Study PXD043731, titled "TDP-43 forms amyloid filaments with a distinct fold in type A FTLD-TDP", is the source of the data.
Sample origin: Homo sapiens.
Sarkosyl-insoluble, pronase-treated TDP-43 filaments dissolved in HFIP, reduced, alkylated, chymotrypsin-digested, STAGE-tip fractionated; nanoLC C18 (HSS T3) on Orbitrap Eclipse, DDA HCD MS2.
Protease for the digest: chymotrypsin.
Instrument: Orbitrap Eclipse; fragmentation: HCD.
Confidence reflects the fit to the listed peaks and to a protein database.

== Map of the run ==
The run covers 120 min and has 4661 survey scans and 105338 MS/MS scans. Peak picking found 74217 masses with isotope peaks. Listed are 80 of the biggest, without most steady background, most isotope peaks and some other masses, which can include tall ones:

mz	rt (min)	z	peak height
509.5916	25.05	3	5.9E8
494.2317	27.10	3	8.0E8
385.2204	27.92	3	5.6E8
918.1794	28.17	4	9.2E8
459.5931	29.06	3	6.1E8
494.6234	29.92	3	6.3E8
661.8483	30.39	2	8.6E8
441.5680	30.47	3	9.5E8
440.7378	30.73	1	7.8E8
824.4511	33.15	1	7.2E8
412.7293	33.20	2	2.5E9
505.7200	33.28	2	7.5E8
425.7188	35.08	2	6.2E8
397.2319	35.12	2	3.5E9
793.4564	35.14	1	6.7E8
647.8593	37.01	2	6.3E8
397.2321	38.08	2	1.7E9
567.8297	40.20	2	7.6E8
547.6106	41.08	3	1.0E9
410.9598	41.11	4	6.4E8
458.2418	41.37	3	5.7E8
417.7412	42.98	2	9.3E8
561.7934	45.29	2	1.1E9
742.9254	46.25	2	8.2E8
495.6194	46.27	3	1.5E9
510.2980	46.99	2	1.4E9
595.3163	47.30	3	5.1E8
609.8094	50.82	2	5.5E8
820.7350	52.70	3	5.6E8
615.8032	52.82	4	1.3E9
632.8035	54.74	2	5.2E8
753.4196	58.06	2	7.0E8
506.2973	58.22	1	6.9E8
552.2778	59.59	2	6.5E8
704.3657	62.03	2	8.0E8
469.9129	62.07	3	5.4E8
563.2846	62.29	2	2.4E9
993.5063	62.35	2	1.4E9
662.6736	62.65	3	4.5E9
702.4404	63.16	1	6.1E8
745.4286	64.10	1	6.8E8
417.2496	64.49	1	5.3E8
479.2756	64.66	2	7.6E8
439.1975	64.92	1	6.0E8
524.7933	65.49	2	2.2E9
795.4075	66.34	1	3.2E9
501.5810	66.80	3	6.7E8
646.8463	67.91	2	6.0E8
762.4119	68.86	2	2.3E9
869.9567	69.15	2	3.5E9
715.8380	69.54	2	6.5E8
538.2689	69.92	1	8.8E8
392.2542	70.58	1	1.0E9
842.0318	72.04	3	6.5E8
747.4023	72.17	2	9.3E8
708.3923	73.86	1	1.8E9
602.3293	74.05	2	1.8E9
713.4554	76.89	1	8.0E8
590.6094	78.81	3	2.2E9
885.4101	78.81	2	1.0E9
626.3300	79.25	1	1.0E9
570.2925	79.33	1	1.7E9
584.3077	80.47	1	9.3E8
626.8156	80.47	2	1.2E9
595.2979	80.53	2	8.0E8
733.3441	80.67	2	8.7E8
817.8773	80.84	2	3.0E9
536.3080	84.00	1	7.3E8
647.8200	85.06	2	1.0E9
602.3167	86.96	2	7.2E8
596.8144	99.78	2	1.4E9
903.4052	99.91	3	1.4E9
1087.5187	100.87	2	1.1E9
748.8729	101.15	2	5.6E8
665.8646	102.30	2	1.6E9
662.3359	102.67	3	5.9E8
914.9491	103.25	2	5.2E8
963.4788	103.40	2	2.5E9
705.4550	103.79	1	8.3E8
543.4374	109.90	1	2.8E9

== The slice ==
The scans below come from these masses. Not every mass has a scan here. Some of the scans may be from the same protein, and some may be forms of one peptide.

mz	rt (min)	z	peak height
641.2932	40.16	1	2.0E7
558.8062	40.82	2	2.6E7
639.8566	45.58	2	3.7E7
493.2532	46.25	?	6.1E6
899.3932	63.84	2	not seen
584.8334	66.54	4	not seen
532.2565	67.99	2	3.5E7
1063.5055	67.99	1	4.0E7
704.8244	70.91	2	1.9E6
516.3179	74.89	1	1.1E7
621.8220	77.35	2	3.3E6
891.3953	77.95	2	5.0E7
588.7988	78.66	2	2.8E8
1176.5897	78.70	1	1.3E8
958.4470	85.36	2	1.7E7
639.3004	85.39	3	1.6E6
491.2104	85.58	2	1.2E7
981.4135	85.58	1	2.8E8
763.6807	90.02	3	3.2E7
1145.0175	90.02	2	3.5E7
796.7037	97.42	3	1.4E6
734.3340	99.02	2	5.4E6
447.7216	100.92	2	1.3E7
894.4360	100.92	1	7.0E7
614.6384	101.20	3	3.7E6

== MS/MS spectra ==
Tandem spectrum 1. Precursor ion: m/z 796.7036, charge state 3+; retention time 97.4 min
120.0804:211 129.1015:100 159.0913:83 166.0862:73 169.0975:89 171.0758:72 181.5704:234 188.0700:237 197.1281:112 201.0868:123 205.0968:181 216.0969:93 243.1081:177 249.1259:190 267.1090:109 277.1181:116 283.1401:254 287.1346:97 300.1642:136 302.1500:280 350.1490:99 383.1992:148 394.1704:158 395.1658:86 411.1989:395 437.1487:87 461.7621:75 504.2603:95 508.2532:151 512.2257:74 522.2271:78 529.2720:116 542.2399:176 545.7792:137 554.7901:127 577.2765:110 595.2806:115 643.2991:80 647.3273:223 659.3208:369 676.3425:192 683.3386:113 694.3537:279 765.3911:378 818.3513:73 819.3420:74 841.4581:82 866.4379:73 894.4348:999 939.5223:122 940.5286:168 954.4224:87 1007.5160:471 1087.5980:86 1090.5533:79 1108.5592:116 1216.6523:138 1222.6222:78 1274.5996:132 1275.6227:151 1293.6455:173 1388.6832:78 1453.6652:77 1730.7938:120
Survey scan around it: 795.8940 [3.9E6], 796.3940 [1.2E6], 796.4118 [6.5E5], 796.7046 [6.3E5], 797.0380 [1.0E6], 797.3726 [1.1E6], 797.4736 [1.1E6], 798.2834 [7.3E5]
Fragment assignments: 249.1259: y2 +MV | 659.3208: y6 | 267.1090: b2 +HE | 395.1658: b3 +Q | 508.2532: b4 +L | 595.2806: b5 +S | 694.3537: b6 +V | 765.3911: b7 +A | 383.1992: b7²⁺ | 894.4348: b8 +E | 1007.5160: b9 +I | 504.2603: b9²⁺ | 1108.5592: b10 +T | 554.7901: b10²⁺ | 1222.6222: b11 +N | 1293.6455: b12 +A | 647.3273: b12²⁺ | 1453.6652: b13 +C[+57.0215] | 577.2765: b5-H2O | 676.3425: b6-H2O | 1090.5533: b10-H2O | 545.7792: b10-H2O²⁺ | 1275.6227: b12-H2O | 866.4379: a8 | 169.0975: internal PA | 201.0868: internal AE | 216.0969: internal TN | 243.1081: internal NQ | 277.1181: internal FE | 283.1401: internal PAN | 287.1346: internal TNA | 411.1989: internal PANQ | 437.1487: internal C[+57.0215]FE | 542.2399: internal PANQM | 120.0804: immonium F
Leading candidate: HEQLSVAEITNAC[+57.0215]FEPANQMV [secure, 99%]

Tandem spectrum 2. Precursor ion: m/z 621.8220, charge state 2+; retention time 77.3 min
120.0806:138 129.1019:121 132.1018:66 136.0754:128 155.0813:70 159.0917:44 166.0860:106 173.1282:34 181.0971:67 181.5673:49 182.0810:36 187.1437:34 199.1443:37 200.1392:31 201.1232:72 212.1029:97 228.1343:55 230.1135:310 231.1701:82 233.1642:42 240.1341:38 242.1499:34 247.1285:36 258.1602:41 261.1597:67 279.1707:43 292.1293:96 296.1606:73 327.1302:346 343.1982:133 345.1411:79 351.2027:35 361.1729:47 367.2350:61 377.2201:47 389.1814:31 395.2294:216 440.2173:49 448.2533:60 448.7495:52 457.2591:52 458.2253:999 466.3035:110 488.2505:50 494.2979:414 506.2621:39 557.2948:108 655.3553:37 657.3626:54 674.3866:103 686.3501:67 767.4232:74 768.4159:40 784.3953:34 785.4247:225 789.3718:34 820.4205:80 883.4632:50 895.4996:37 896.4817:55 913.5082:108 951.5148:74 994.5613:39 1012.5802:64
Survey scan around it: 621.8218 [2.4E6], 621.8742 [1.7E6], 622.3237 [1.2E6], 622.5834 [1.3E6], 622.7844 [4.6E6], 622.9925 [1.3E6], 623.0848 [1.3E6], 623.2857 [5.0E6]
Fragment assignments: 132.1018: y1 +L | 247.1285: y2 +D | 361.1729: y4 +GG | 458.2253: y5 +P | 557.2948: y6 +V | 951.5148: y10 | 292.1293: b2 +YQ | 389.1814: b3 +P | 686.3501: b6 +PTV | 785.4247: b7 +V | 440.2173: y5-H2O | 212.1029: internal PGG | 296.1606: internal PPT | 327.1302: internal PGGD | 395.2294: internal PPTV | 494.2979: internal PPTVV | 136.0754: immonium Y
Leading candidate: YQPPTVVPGGDL [secure, 99%]

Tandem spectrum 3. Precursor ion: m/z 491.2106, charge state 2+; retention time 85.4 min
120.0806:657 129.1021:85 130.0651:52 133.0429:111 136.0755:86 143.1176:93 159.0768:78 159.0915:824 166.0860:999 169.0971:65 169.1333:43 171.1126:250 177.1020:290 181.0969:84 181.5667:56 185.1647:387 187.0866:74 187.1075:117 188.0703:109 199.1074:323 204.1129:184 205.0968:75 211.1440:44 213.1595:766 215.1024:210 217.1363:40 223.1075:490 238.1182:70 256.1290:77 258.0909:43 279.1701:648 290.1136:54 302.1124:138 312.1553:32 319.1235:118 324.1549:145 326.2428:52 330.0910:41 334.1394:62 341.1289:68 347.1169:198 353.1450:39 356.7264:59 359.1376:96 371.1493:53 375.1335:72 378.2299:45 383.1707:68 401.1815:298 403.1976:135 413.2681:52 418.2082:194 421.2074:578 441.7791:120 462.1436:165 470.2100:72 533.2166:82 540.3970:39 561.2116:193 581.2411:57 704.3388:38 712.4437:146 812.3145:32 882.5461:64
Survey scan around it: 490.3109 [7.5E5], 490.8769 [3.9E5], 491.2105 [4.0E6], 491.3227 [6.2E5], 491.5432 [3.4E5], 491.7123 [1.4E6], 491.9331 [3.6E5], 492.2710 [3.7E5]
Fragment assignments: 166.0860: y1 +F | 223.1075: y2 +G | 324.1549: y3 +T | 421.2074: y4 +P | 581.2411: y5 +C[+57.0215] | 215.1024: b2 +VD | 401.1815: b3 +W | 561.2116: b4 +C[+57.0215] | 205.0968: y2-H2O | 403.1976: y4-H2O | 383.1707: b3-H2O | 187.1075: a2 | 533.2166: a4 | 159.0768: internal TG | 171.1126: internal PT-CO | 181.0969: internal PT-H2O | 199.1074: internal PT | 238.1182: internal PTG-H2O | 256.1290: internal PTG | 258.0909: internal C[+57.0215]P | 302.1124: internal DW | 319.1235: internal WC[+57.0215]-CO | 341.1289: internal C[+57.0215]PT-H2O | 347.1169: internal WC[+57.0215] | 359.1376: internal C[+57.0215]PT | 462.1436: internal DWC[+57.0215] | 120.0806: immonium F | 133.0429: immonium C(cam) | 159.0915: immonium W
Leading candidate: VDWC[+57.0215]PTGF [secure, 99%]

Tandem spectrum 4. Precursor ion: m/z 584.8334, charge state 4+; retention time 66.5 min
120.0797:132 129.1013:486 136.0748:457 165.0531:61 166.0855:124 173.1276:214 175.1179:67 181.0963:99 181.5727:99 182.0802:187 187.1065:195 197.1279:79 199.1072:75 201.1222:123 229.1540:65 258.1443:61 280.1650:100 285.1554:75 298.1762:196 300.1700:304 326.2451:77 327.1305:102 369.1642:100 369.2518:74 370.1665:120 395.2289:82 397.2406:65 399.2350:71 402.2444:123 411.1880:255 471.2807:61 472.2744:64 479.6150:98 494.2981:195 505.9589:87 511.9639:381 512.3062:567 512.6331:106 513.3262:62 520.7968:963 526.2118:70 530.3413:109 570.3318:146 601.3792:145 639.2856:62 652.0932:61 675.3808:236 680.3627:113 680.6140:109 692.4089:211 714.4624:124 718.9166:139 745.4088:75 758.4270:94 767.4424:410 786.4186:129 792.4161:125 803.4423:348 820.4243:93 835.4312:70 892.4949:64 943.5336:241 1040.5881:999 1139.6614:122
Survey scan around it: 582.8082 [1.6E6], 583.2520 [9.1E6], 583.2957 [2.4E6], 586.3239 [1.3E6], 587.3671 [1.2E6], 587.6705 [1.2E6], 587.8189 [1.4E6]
Fragment assignments: 175.1179: y1 +R | 402.2444: y3 +VQ | 530.3413: y4 +K | 601.3792: y5 +A | 714.4624: y6 +L | 943.5336: y9 +GGD | 472.2744: y9²⁺ | 1040.5881: y10 +P | 520.7968: y10²⁺ | 1139.6614: y11 +V | 570.3318: y11²⁺ | 718.9166: y14²⁺ +PTV | 479.6150: y14³⁺ | 767.4424: y15²⁺ +P | 511.9639: y15³⁺ | 675.3808: b6 | 803.4423: b7 +Q | 786.4186: b7-NH3 | 745.4088: b15-H2O²⁺ | 173.1276: internal TV-CO | 181.0963: internal PT-H2O | 197.1279: internal VP | 199.1072: internal PT | 201.1222: internal TV | 280.1650: internal PTV-H2O | 285.1554: internal GIN | 298.1762: internal PTV | 327.1305: internal PGGD | 395.2289: internal PPTV | 494.2981: internal PPTVV | 136.0748: immonium Y
Leading candidate: KVGINYQPPTVVPGGDLAKVQR [secure, 99%]

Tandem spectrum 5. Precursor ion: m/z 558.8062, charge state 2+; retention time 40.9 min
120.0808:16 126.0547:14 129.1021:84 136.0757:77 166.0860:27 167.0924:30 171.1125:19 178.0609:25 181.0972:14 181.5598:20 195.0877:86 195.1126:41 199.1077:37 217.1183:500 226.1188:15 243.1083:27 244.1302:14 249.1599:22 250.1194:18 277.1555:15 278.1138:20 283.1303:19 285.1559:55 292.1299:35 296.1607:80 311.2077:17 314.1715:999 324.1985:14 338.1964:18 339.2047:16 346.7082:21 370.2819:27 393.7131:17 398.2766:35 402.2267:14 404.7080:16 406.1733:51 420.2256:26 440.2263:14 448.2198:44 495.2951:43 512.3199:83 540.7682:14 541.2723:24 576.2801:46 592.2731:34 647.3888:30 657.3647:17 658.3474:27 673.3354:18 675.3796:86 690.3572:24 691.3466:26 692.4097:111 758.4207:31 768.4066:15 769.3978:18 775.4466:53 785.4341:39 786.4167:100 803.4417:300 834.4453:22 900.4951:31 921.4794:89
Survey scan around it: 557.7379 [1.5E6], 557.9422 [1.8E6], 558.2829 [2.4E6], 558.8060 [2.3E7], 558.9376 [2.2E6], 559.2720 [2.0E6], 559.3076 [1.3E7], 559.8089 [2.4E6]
Fragment assignments: 217.1183: y2 +PT | 314.1715: y3 +P | 398.2766: b4 | 512.3199: b5 +N | 675.3796: b6 +Y | 338.1964: b6²⁺ | 803.4417: b7 +Q | 402.2267: b7²⁺ | 900.4951: b8 +P | 199.1077: y2-H2O | 296.1607: y3-H2O | 495.2951: b5-NH3 | 785.4341: b7-H2O | 786.4167: b7-NH3 | 393.7131: b7-NH3²⁺ | 370.2819: a4 | 647.3888: a6 | 775.4466: a7 | 171.1125: internal GI | 195.1126: internal PP | 226.1188: internal QP | 250.1194: internal NY-CO | 278.1138: internal NY | 285.1559: internal GIN | 292.1299: internal YQ | 406.1733: internal NYQ | 448.2198: internal GINY | 136.0757: immonium Y
Leading candidate: KVGINYQPPT [secure, 99%]

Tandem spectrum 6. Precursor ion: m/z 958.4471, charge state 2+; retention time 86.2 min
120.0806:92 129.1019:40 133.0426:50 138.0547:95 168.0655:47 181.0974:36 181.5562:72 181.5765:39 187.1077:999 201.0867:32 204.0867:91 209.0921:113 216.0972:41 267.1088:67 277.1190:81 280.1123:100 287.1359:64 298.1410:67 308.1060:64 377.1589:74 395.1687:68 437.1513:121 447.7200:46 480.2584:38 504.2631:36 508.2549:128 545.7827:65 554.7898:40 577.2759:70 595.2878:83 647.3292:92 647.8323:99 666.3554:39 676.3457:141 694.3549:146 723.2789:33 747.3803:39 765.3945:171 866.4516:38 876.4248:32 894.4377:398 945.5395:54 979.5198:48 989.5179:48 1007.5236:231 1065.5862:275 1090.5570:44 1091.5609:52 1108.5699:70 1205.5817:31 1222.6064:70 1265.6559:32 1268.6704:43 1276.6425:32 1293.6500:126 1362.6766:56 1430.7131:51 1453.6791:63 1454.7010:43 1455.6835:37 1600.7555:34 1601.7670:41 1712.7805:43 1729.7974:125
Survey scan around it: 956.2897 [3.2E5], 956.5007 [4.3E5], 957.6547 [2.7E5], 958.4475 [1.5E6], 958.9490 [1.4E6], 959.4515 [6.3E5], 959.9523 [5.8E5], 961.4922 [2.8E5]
Against scan 1, this peptide measures about 472.21 Da lighter. The peaks in common include that scan's b9, b9²⁺, b10, b10²⁺, b11, b12, b12²⁺ and b13. Shifted by that mass: scan 1's y6 to 187.1077 (y2 here).
Fragment assignments: 187.1077: y2 +PA | 267.1088: b2 +HE | 395.1687: b3 +Q | 508.2549: b4 +L | 595.2878: b5 +S | 694.3549: b6 +V | 765.3945: b7 +A | 894.4377: b8 +E | 447.7200: b8²⁺ | 1007.5236: b9 +I | 504.2631: b9²⁺ | 1108.5699: b10 +T | 554.7898: b10²⁺ | 1222.6064: b11 +N | 1293.6500: b12 +A | 647.3292: b12²⁺ | 1453.6791: b13 +C[+57.0215] | 1600.7555: b14 +F | 1729.7974: b15 +E | 298.1410: y3-H2O | 377.1589: b3-H2O | 577.2759: b5-H2O | 676.3457: b6-H2O | 747.3803: b7-H2O | 876.4248: b8-H2O | 989.5179: b9-H2O | 1090.5570: b10-H2O | 545.7827: b10-H2O²⁺ | 1205.5817: b11-NH3 | 1712.7805: b15-NH3 | 480.2584: a4 | 979.5198: a9 | 1265.6559: a12 | 201.0867: internal AE | 216.0972: internal TN | 277.1190: internal FE | 280.1123: internal C[+57.0215]F-CO | 287.1359: internal TNA | 308.1060: internal C[+57.0215]F | 437.1513: internal C[+57.0215]FE | 120.0806: immonium F | 133.0426: immonium C(cam) | 647.8323: b12²⁺ iso1 | 1091.5609: b10-H2O iso1 | 1601.7670: b14 iso1
Leading candidate: HEQLSVAEITNAC[+57.0215]FEPA [secure, 99%]

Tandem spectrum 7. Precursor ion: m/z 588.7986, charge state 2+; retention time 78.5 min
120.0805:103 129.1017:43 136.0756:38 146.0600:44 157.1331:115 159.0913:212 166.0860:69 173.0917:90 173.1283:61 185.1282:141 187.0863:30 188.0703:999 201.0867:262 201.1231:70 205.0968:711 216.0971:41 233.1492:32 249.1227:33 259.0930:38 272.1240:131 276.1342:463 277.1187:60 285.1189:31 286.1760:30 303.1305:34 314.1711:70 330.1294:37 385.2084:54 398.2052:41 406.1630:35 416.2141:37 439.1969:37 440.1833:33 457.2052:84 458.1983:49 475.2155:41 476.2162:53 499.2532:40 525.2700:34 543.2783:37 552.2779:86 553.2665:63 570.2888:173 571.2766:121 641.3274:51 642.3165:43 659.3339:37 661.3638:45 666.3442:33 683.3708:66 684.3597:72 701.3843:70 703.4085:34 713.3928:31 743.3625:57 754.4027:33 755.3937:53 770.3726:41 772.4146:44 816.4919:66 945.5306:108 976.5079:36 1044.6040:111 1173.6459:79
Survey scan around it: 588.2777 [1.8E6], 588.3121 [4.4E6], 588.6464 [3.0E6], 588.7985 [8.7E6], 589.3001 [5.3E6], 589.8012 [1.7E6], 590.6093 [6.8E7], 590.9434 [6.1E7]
Fragment assignments: 205.0968: y1 +W | 276.1342: y2 +A | 476.2162: y4 +AE | 201.1231: b2 +LS | 416.2141: b4 +NT | 701.3843: b7 +TAI | 772.4146: b8 +A | 187.0863: y1-H2O | 458.1983: y4-H2O | 398.2052: b4-H2O | 499.2532: b5-H2O | 570.2888: b6-H2O | 571.2766: b6-NH3 | 683.3708: b7-H2O | 684.3597: b7-NH3 | 754.4027: b8-H2O | 755.3937: b8-NH3 | 173.1283: a2 | 157.1331: internal AI-CO | 173.0917: internal TA | 185.1282: internal AI | 201.0867: internal AE | 216.0971: internal NT | 272.1240: internal AEA | 285.1189: internal SNT-H2O | 286.1760: internal TAI | 303.1305: internal SNT | 314.1711: internal IAE | 385.2084: internal AIAE | 159.0913: immonium W
Leading candidate: LSNTTAIAEAW [secure, 99%]

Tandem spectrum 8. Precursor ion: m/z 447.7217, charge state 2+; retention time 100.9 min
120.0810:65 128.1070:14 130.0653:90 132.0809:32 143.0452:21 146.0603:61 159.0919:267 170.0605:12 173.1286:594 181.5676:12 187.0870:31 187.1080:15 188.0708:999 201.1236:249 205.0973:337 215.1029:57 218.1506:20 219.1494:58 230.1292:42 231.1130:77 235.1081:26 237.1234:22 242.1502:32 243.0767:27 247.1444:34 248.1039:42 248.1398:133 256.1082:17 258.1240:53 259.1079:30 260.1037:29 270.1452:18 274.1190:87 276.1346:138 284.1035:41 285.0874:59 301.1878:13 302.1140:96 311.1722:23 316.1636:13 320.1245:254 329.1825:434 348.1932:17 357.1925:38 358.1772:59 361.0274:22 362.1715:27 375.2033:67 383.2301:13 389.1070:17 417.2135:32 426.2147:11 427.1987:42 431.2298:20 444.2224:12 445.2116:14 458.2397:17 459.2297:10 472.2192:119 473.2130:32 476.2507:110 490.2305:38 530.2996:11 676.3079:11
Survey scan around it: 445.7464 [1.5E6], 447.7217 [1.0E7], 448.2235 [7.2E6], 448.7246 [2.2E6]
Fragment assignments: 205.0973: y1 +W | 320.1245: y2 +D | 201.1236: b2 +SI | 329.1825: b3 +Q | 476.2507: b4 +F | 187.0870: y1-H2O | 302.1140: y2-H2O | 676.3079: y5-H2O | 311.1722: b3-H2O | 458.2397: b4-H2O | 173.1286: a2 | 301.1878: a3 | 187.1080: internal VD-CO | 215.1029: internal VD | 219.1494: internal FV-CO | 242.1502: internal IQ | 247.1444: internal FV | 248.1398: internal QF-CO | 276.1346: internal QF | 362.1715: internal FVD | 375.2033: internal QFV | 490.2305: internal QFVD | 120.0810: immonium F | 159.0919: immonium W
Leading candidate: SIQFVDW [secure, 99%]

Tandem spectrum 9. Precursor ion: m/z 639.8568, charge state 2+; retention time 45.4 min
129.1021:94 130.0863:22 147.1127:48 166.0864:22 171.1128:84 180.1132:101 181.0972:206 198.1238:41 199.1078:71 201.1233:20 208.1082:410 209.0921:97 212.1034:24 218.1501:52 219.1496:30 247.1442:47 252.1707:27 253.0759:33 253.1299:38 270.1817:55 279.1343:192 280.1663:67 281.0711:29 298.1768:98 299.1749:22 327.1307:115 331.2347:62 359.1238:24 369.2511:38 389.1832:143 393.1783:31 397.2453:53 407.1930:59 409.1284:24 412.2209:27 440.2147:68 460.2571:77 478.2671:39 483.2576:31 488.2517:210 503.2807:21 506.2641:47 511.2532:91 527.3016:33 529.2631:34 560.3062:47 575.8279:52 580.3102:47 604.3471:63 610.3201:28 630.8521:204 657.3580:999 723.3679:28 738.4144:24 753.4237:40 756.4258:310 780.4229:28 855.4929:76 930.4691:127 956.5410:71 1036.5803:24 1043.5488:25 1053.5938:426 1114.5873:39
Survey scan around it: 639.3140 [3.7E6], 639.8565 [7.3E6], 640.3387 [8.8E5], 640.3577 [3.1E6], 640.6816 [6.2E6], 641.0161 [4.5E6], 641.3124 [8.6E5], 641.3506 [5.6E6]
Fragment assignments: 147.1127: y1 +K | 218.1501: y2 +A | 331.2347: y3 +L | 503.2807: y5 +GD | 560.3062: y6 +G | 657.3580: y7 +P | 756.4258: y8 +V | 855.4929: y9 +V | 956.5410: y10 +T | 1053.5938: y11 +P | 527.3016: y11²⁺ | 575.8279: y12²⁺ +P | 129.1021: y1-H2O | 130.0863: y1-NH3 | 201.1233: y2-NH3 | 738.4144: y8-H2O | 208.1082: b2-H2O | 209.0921: b2-NH3 | 407.1930: b4-NH3 | 506.2641: b5-NH3 | 604.3471: b6-H2O | 930.4691: b10-H2O | 1043.5488: b11-H2O | 1114.5873: b12-H2O | 198.1238: a2 | 630.8521: p-H2O²⁺ | 171.1128: internal PT-CO | 181.0972: internal PT-H2O | 199.1078: internal PT | 212.1034: internal PGG | 280.1663: internal PTV-H2O | 298.1768: internal PTV | 327.1307: internal PGGD | 397.2453: internal PTVV | 440.2147: internal PGGDL | 511.2532: internal PGGDLA
Leading candidate: QPPTVVPGGDLAK [secure, 99%]

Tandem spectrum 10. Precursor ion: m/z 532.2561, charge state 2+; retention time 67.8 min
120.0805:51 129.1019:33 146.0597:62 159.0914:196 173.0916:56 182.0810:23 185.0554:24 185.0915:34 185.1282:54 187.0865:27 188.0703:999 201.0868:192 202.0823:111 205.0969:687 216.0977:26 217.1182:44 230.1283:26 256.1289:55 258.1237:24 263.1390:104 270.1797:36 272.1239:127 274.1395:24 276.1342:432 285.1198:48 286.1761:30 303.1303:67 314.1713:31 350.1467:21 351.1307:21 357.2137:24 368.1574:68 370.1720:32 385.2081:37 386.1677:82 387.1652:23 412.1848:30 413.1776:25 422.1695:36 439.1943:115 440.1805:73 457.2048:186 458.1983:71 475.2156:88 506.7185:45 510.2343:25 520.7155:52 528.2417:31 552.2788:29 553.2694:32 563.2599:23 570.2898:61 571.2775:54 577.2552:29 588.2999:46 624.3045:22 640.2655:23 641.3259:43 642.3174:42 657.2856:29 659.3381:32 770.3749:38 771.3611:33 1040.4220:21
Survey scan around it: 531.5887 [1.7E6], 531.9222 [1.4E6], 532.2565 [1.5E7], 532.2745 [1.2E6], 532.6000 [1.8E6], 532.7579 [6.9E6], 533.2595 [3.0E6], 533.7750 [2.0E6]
Compared with scan 7, the neutral mass is about 113.09 Da lighter. Shared peaks include scan 7's y1 and y2. Shifted by that mass: scan 7's b4 to 303.1303 (b3 here), b7 to 588.2999 (b6 here), b8 to 659.3381 (b7 here).
Fragment assignments: 205.0969: y1 +W | 276.1342: y2 +A | 202.0823: b2 +SN | 303.1303: b3 +T | 475.2156: b5 +TA | 588.2999: b6 +I | 659.3381: b7 +A | 187.0865: y1-H2O | 258.1237: y2-H2O | 387.1652: y3-H2O | 185.0554: b2-NH3 | 285.1198: b3-H2O | 386.1677: b4-H2O | 457.2048: b5-H2O | 570.2898: b6-H2O | 571.2775: b6-NH3 | 641.3259: b7-H2O | 770.3749: b8-H2O | 173.0916: internal TA | 185.1282: internal AI | 201.0868: internal AE | 216.0977: internal NT | 256.1289: internal TTA-H2O | 272.1239: internal AEA | 274.1395: internal TTA | 286.1761: internal TAI | 314.1713: internal IAE | 357.2137: internal TAIA | 385.2081: internal AIAE | 159.0914: immonium W
Leading candidate: SNTTAIAEAW [secure, 99%]

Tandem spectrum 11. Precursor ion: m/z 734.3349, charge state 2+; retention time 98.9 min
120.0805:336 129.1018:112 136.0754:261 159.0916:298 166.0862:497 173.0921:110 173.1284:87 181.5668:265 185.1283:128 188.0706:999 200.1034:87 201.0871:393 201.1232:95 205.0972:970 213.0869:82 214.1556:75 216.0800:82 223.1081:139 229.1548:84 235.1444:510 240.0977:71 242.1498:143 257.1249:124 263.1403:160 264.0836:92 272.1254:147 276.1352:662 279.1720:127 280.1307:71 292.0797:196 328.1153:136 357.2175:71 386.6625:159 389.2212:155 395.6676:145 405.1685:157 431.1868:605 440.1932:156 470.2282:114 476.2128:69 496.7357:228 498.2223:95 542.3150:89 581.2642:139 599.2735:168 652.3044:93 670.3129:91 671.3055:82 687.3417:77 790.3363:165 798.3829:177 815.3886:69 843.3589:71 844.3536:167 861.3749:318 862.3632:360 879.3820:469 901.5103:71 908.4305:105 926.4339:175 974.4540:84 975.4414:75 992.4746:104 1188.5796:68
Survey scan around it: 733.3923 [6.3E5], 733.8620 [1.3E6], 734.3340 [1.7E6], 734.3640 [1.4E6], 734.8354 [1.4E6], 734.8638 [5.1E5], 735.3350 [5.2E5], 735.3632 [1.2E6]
Compared with scan 7, the neutral mass is about 291.07 Da heavier. Shared peaks include scan 7's y1, y2 and y4.
Fragment assignments: 205.0972: y1 +W | 276.1352: y2 +A | 476.2128: y4 +AE | 292.0797: b2 +C[+57.0215]M | 405.1685: b3 +L | 879.3820: b8 | 790.3363: b7-H2O | 861.3749: b8-H2O | 974.4540: b9-H2O | 975.4414: b9-NH3 | 264.0836: a2 | 272.1254: internal AEA | 357.2175: internal TAIA | 159.0916: immonium W
Leading candidate: C[+57.0215]MLSNTTAIAEAW [secure, 99%]

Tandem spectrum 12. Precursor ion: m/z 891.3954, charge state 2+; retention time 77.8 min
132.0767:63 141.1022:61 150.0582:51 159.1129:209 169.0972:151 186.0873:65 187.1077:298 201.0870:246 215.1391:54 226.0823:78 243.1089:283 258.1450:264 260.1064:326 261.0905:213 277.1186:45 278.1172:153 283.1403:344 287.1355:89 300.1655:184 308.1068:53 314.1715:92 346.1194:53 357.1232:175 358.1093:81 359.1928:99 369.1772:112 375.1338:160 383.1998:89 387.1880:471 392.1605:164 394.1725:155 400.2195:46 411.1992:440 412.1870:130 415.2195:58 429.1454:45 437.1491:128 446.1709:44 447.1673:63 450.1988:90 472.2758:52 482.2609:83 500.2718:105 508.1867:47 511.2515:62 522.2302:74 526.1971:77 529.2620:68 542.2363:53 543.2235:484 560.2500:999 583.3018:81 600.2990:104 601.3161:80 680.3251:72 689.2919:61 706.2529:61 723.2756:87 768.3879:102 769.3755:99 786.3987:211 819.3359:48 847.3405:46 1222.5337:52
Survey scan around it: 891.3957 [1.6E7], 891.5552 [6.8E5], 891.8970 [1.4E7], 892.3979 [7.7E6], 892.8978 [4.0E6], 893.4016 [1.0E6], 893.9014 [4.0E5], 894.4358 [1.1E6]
Fragment assignments: 150.0582: y1 +M | 278.1172: y2 +Q | 392.1605: y3 +N | 560.2500: y5 +PA | 689.2919: y6 +E | 187.1077: b2 +SV | 258.1450: b3 +A | 387.1880: b4 +E | 500.2718: b5 +I | 601.3161: b6 +T | 786.3987: b8 +NA | 1222.5337: b11 +C[+57.0215]FE | 260.1064: y2-H2O | 261.0905: y2-NH3 | 375.1338: y3-NH3 | 446.1709: y4-NH3 | 543.2235: y5-NH3 | 819.3359: y7-NH3 | 169.0972: b2-H2O | 369.1772: b4-H2O | 482.2609: b5-H2O | 768.3879: b8-H2O | 769.3755: b8-NH3 | 159.1129: a2 | 359.1928: a4 | 472.2758: a5 | 186.0873: internal NA | 201.0870: internal AE | 215.1391: internal IT | 243.1089: internal NQ | 277.1186: internal FE | 283.1403: internal PAN | 287.1355: internal TNA | 308.1068: internal C[+57.0215]F | 314.1715: internal AEI | 346.1194: internal NAC[+57.0215] | 400.2195: internal ITNA | 411.1992: internal PANQ | 415.2195: internal AEIT | 437.1491: internal C[+57.0215]FE | 447.1673: internal TNAC[+57.0215] | 508.1867: internal AC[+57.0215]FE
Leading candidate: SVAEITNAC[+57.0215]FEPANQM [secure, 99%]

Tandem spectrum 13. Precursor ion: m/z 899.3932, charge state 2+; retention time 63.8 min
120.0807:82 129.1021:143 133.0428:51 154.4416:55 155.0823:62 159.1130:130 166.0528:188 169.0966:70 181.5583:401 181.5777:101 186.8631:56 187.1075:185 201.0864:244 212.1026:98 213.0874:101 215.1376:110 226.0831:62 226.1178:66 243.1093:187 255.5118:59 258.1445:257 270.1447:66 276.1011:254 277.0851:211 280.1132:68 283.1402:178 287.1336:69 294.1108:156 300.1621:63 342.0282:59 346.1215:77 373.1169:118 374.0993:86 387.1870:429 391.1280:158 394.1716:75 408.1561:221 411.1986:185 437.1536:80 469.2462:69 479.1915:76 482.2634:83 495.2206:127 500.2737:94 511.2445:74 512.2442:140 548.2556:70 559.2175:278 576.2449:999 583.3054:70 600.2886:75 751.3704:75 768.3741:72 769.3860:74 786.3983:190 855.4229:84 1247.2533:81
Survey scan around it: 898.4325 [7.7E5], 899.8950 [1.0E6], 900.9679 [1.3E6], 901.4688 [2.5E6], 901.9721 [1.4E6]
Relative to scan 12, this peptide measures about 16.00 Da heavier. The peaks in common include scan 12's b2, b3, b4, b5 and b8. Moved by the same mass: scan 12's y1 to 166.0528, y2 to 294.1108, y3 to 408.1561, y5 to 576.2449.
Fragment assignments: 166.0528: y1 +M[+15.9949] | 294.1108: y2 +Q | 408.1561: y3 +N | 479.1915: y4 +A | 576.2449: y5 +P | 187.1075: b2 +SV | 258.1445: b3 +A | 387.1870: b4 +E | 500.2737: b5 +I | 786.3983: b8 +TNA | 276.1011: y2-H2O | 277.0851: y2-NH3 | 391.1280: y3-NH3 | 512.2442: y5-CH4SO | 559.2175: y5-NH3 | 169.0966: b2-H2O | 482.2634: b5-H2O | 583.3054: b6-H2O | 159.1130: a2 | 201.0864: internal AE | 215.1376: internal IT | 243.1093: internal NQ | 283.1402: internal PAN | 287.1336: internal TNA | 411.1986: internal PANQ | 120.0807: immonium F | 133.0428: immonium C(cam)
Leading candidate: SVAEITNAC[+57.0215]FEPANQM[+15.9949] [secure, 99%]

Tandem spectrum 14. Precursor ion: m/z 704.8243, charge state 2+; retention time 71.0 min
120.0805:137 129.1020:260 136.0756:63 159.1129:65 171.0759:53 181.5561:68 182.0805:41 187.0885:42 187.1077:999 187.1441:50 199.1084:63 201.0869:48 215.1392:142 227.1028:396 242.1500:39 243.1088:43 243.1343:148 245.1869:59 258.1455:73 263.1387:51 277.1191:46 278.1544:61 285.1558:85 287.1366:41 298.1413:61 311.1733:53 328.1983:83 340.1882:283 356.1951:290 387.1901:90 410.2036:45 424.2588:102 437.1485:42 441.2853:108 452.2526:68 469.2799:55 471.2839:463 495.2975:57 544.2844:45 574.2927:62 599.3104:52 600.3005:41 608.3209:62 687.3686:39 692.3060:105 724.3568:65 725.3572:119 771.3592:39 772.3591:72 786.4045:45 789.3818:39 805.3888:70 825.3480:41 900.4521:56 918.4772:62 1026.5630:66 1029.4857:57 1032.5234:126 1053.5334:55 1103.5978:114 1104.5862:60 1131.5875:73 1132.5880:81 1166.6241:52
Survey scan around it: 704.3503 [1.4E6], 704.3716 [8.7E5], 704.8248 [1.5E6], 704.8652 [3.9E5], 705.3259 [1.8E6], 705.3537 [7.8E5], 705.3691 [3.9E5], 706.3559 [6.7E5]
Fragment assignments: 187.1077: b2 +SV | 258.1455: b3 +A | 387.1901: b4 +E | 786.4045: b8 | 298.1413: y3-H2O | 159.1129: a2 | 287.1366: internal TNA | 437.1485: internal C[+57.0215]FE | 120.0805: immonium F
Leading candidate: SVAEITNAC[+57.0215]FEPA [uncertain, 40%] or something unlisted [uncertain, 60%]

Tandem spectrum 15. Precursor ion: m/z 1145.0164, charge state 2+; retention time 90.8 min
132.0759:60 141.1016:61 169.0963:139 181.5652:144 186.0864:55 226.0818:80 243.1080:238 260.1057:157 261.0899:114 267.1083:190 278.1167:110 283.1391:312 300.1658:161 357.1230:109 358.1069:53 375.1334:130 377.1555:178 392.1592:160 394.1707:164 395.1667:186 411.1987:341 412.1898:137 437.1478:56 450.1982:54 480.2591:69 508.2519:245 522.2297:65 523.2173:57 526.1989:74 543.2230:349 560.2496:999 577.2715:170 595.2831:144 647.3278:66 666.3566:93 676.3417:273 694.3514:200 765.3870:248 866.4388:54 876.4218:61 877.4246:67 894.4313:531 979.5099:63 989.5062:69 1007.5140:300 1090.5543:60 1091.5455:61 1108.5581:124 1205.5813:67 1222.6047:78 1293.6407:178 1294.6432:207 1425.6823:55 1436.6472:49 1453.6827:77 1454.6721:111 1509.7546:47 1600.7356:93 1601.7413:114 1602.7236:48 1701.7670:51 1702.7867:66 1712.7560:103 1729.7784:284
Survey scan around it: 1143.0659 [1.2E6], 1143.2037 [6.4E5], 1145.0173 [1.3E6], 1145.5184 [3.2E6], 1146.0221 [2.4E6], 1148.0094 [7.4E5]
Relative to scan 1, this peptide measures about 99.07 Da lighter. Shared peaks include scan 1's b7, b8, b9, b10, b11, b12, b12²⁺ and b13. Shifted by that mass: scan 1's y6 to 560.2496 (y5 here).
Fragment assignments: 278.1167: y2 +QM | 392.1592: y3 +N | 560.2496: y5 +PA | 267.1083: b2 +HE | 395.1667: b3 +Q | 508.2519: b4 +L | 595.2831: b5 +S | 694.3514: b6 +V | 765.3870: b7 +A | 894.4313: b8 +E | 1007.5140: b9 +I | 1108.5581: b10 +T | 1222.6047: b11 +N | 1293.6407: b12 +A | 647.3278: b12²⁺ | 1453.6827: b13 +C[+57.0215] | 1600.7356: b14 +F | 1729.7784: b15 +E | 260.1057: y2-H2O | 261.0899: y2-NH3 | 375.1334: y3-NH3 | 543.2230: y5-NH3 | 377.1555: b3-H2O | 577.2715: b5-H2O | 676.3417: b6-H2O | 876.4218: b8-H2O | 989.5062: b9-H2O | 1090.5543: b10-H2O | 1205.5813: b11-NH3 | 1436.6472: b13-NH3 | 1712.7560: b15-NH3 | 480.2591: a4 | 666.3566: a6 | 866.4388: a8 | 1425.6823: a13 | 141.1016: internal PA-CO | 169.0963: internal PA | 186.0864: internal NA | 243.1080: internal NQ | 283.1391: internal PAN | 411.1987: internal PANQ | 437.1478: internal C[+57.0215]FE | 877.4246: b8-H2O iso1 | 1294.6432: b12 iso1 | 1601.7413: b14 iso1
Leading candidate: HEQLSVAEITNAC[+57.0215]FEPANQM [secure, 99%]

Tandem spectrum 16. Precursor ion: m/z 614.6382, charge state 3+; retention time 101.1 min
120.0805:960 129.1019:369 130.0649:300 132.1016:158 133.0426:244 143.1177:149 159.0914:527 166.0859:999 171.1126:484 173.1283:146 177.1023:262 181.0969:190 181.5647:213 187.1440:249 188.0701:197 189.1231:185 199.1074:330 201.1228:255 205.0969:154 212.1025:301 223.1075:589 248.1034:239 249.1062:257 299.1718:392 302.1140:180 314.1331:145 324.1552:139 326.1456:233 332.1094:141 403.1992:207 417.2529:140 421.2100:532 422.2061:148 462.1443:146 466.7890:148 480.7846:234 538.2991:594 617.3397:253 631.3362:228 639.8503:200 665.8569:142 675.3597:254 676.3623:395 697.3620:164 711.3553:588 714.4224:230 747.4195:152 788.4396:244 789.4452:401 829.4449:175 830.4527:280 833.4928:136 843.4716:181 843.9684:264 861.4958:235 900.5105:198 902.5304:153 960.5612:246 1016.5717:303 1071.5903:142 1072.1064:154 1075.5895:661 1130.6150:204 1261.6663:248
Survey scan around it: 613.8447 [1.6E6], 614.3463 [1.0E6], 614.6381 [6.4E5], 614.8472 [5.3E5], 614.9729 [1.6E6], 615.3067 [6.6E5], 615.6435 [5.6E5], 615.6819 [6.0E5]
Relative to scan 3, this peptide measures about 860.49 Da heavier. Shared peaks include scan 3's y1, y2, y3 and y4. Moved by the same mass: that scan's b2 to 1075.5895 (b9 here), b3 to 1261.6663 (b10 here).
Fragment assignments: 166.0859: y1 +F | 223.1075: y2 +G | 324.1552: y3 +T | 421.2100: y4 +P | 714.4224: b6 | 861.4958: b7 +F | 960.5612: b8 +V | 480.7846: b8²⁺ | 1075.5895: b9 +D | 538.2991: b9²⁺ | 1261.6663: b10 +W | 631.3362: b10²⁺ | 711.3553: b11²⁺ +C[+57.0215] | 205.0969: y2-H2O | 403.1992: y4-H2O | 833.4928: a7 | 171.1126: internal PT-CO | 173.1283: internal SI-CO | 181.0969: internal PT-H2O | 199.1074: internal PT | 201.1228: internal SI | 302.1140: internal DW | 462.1443: internal DWC[+57.0215] | 120.0805: immonium F | 133.0426: immonium C(cam) | 159.0914: immonium W
Leading candidate: TKRSIQFVDWC[+57.0215]PTGF [secure, 99%]

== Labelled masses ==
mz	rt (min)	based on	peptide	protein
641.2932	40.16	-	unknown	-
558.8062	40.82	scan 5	KVGINYQPPT	TUBA1B (or a close relative)
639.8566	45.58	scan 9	QPPTVVPGGDLAK	TUBA1B (or a close relative)
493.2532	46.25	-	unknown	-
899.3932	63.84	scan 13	SVAEITNAC[+57.0215]FEPANQM[+15.9949]	TUBA1B (or a close relative)
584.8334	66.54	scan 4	KVGINYQPPTVVPGGDLAKVQR	TUBA1B (or a close relative)
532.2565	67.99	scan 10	SNTTAIAEAW	TUBA1B (or a close relative)
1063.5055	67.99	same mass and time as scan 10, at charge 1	SNTTAIAEAW	TUBA1B (or a close relative)
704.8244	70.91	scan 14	SVAEITNAC[+57.0215]FEPA (only a guess)	TUBA1B (or a close relative), if the peptide is right
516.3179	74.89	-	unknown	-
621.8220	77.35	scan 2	YQPPTVVPGGDL	TUBA1B (or a close relative)
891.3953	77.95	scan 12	SVAEITNAC[+57.0215]FEPANQM	TUBA1B (or a close relative)
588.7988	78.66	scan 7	LSNTTAIAEAW	TUBA1B (or a close relative)
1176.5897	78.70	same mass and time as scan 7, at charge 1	LSNTTAIAEAW	TUBA1B (or a close relative)
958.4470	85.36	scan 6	HEQLSVAEITNAC[+57.0215]FEPA	TUBA1B (or a close relative)
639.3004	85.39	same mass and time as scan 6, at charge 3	HEQLSVAEITNAC[+57.0215]FEPA	TUBA1B (or a close relative)
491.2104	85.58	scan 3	VDWC[+57.0215]PTGF	TUBA1B (or a close relative)
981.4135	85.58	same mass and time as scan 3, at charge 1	VDWC[+57.0215]PTGF	TUBA1B (or a close relative)
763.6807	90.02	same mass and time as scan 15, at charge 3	HEQLSVAEITNAC[+57.0215]FEPANQM	TUBA1B (or a close relative)
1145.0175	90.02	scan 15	HEQLSVAEITNAC[+57.0215]FEPANQM	TUBA1B (or a close relative)
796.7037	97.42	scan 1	HEQLSVAEITNAC[+57.0215]FEPANQMV	TUBA1B (or a close relative)
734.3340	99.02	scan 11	C[+57.0215]MLSNTTAIAEAW	TUBA1B (or a close relative)
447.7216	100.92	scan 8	SIQFVDW	TUBA1B (or a close relative)
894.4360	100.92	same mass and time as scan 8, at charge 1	SIQFVDW	TUBA1B (or a close relative)
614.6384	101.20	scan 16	TKRSIQFVDWC[+57.0215]PTGF	TUBA1B (or a close relative)

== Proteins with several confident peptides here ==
- Scans 1, 2, 3, 4, 5, 6, 7, 8, 9, 10, 11, 12, 13, 15 and 16: 14 peptides of Tubulin alpha-1B chain (TUBA1B, P68363). These scans cover residues 283-303, 337-373 and 376-388 of its 451 residues. Each could also come from a close relative. Scan 14 may belong here too.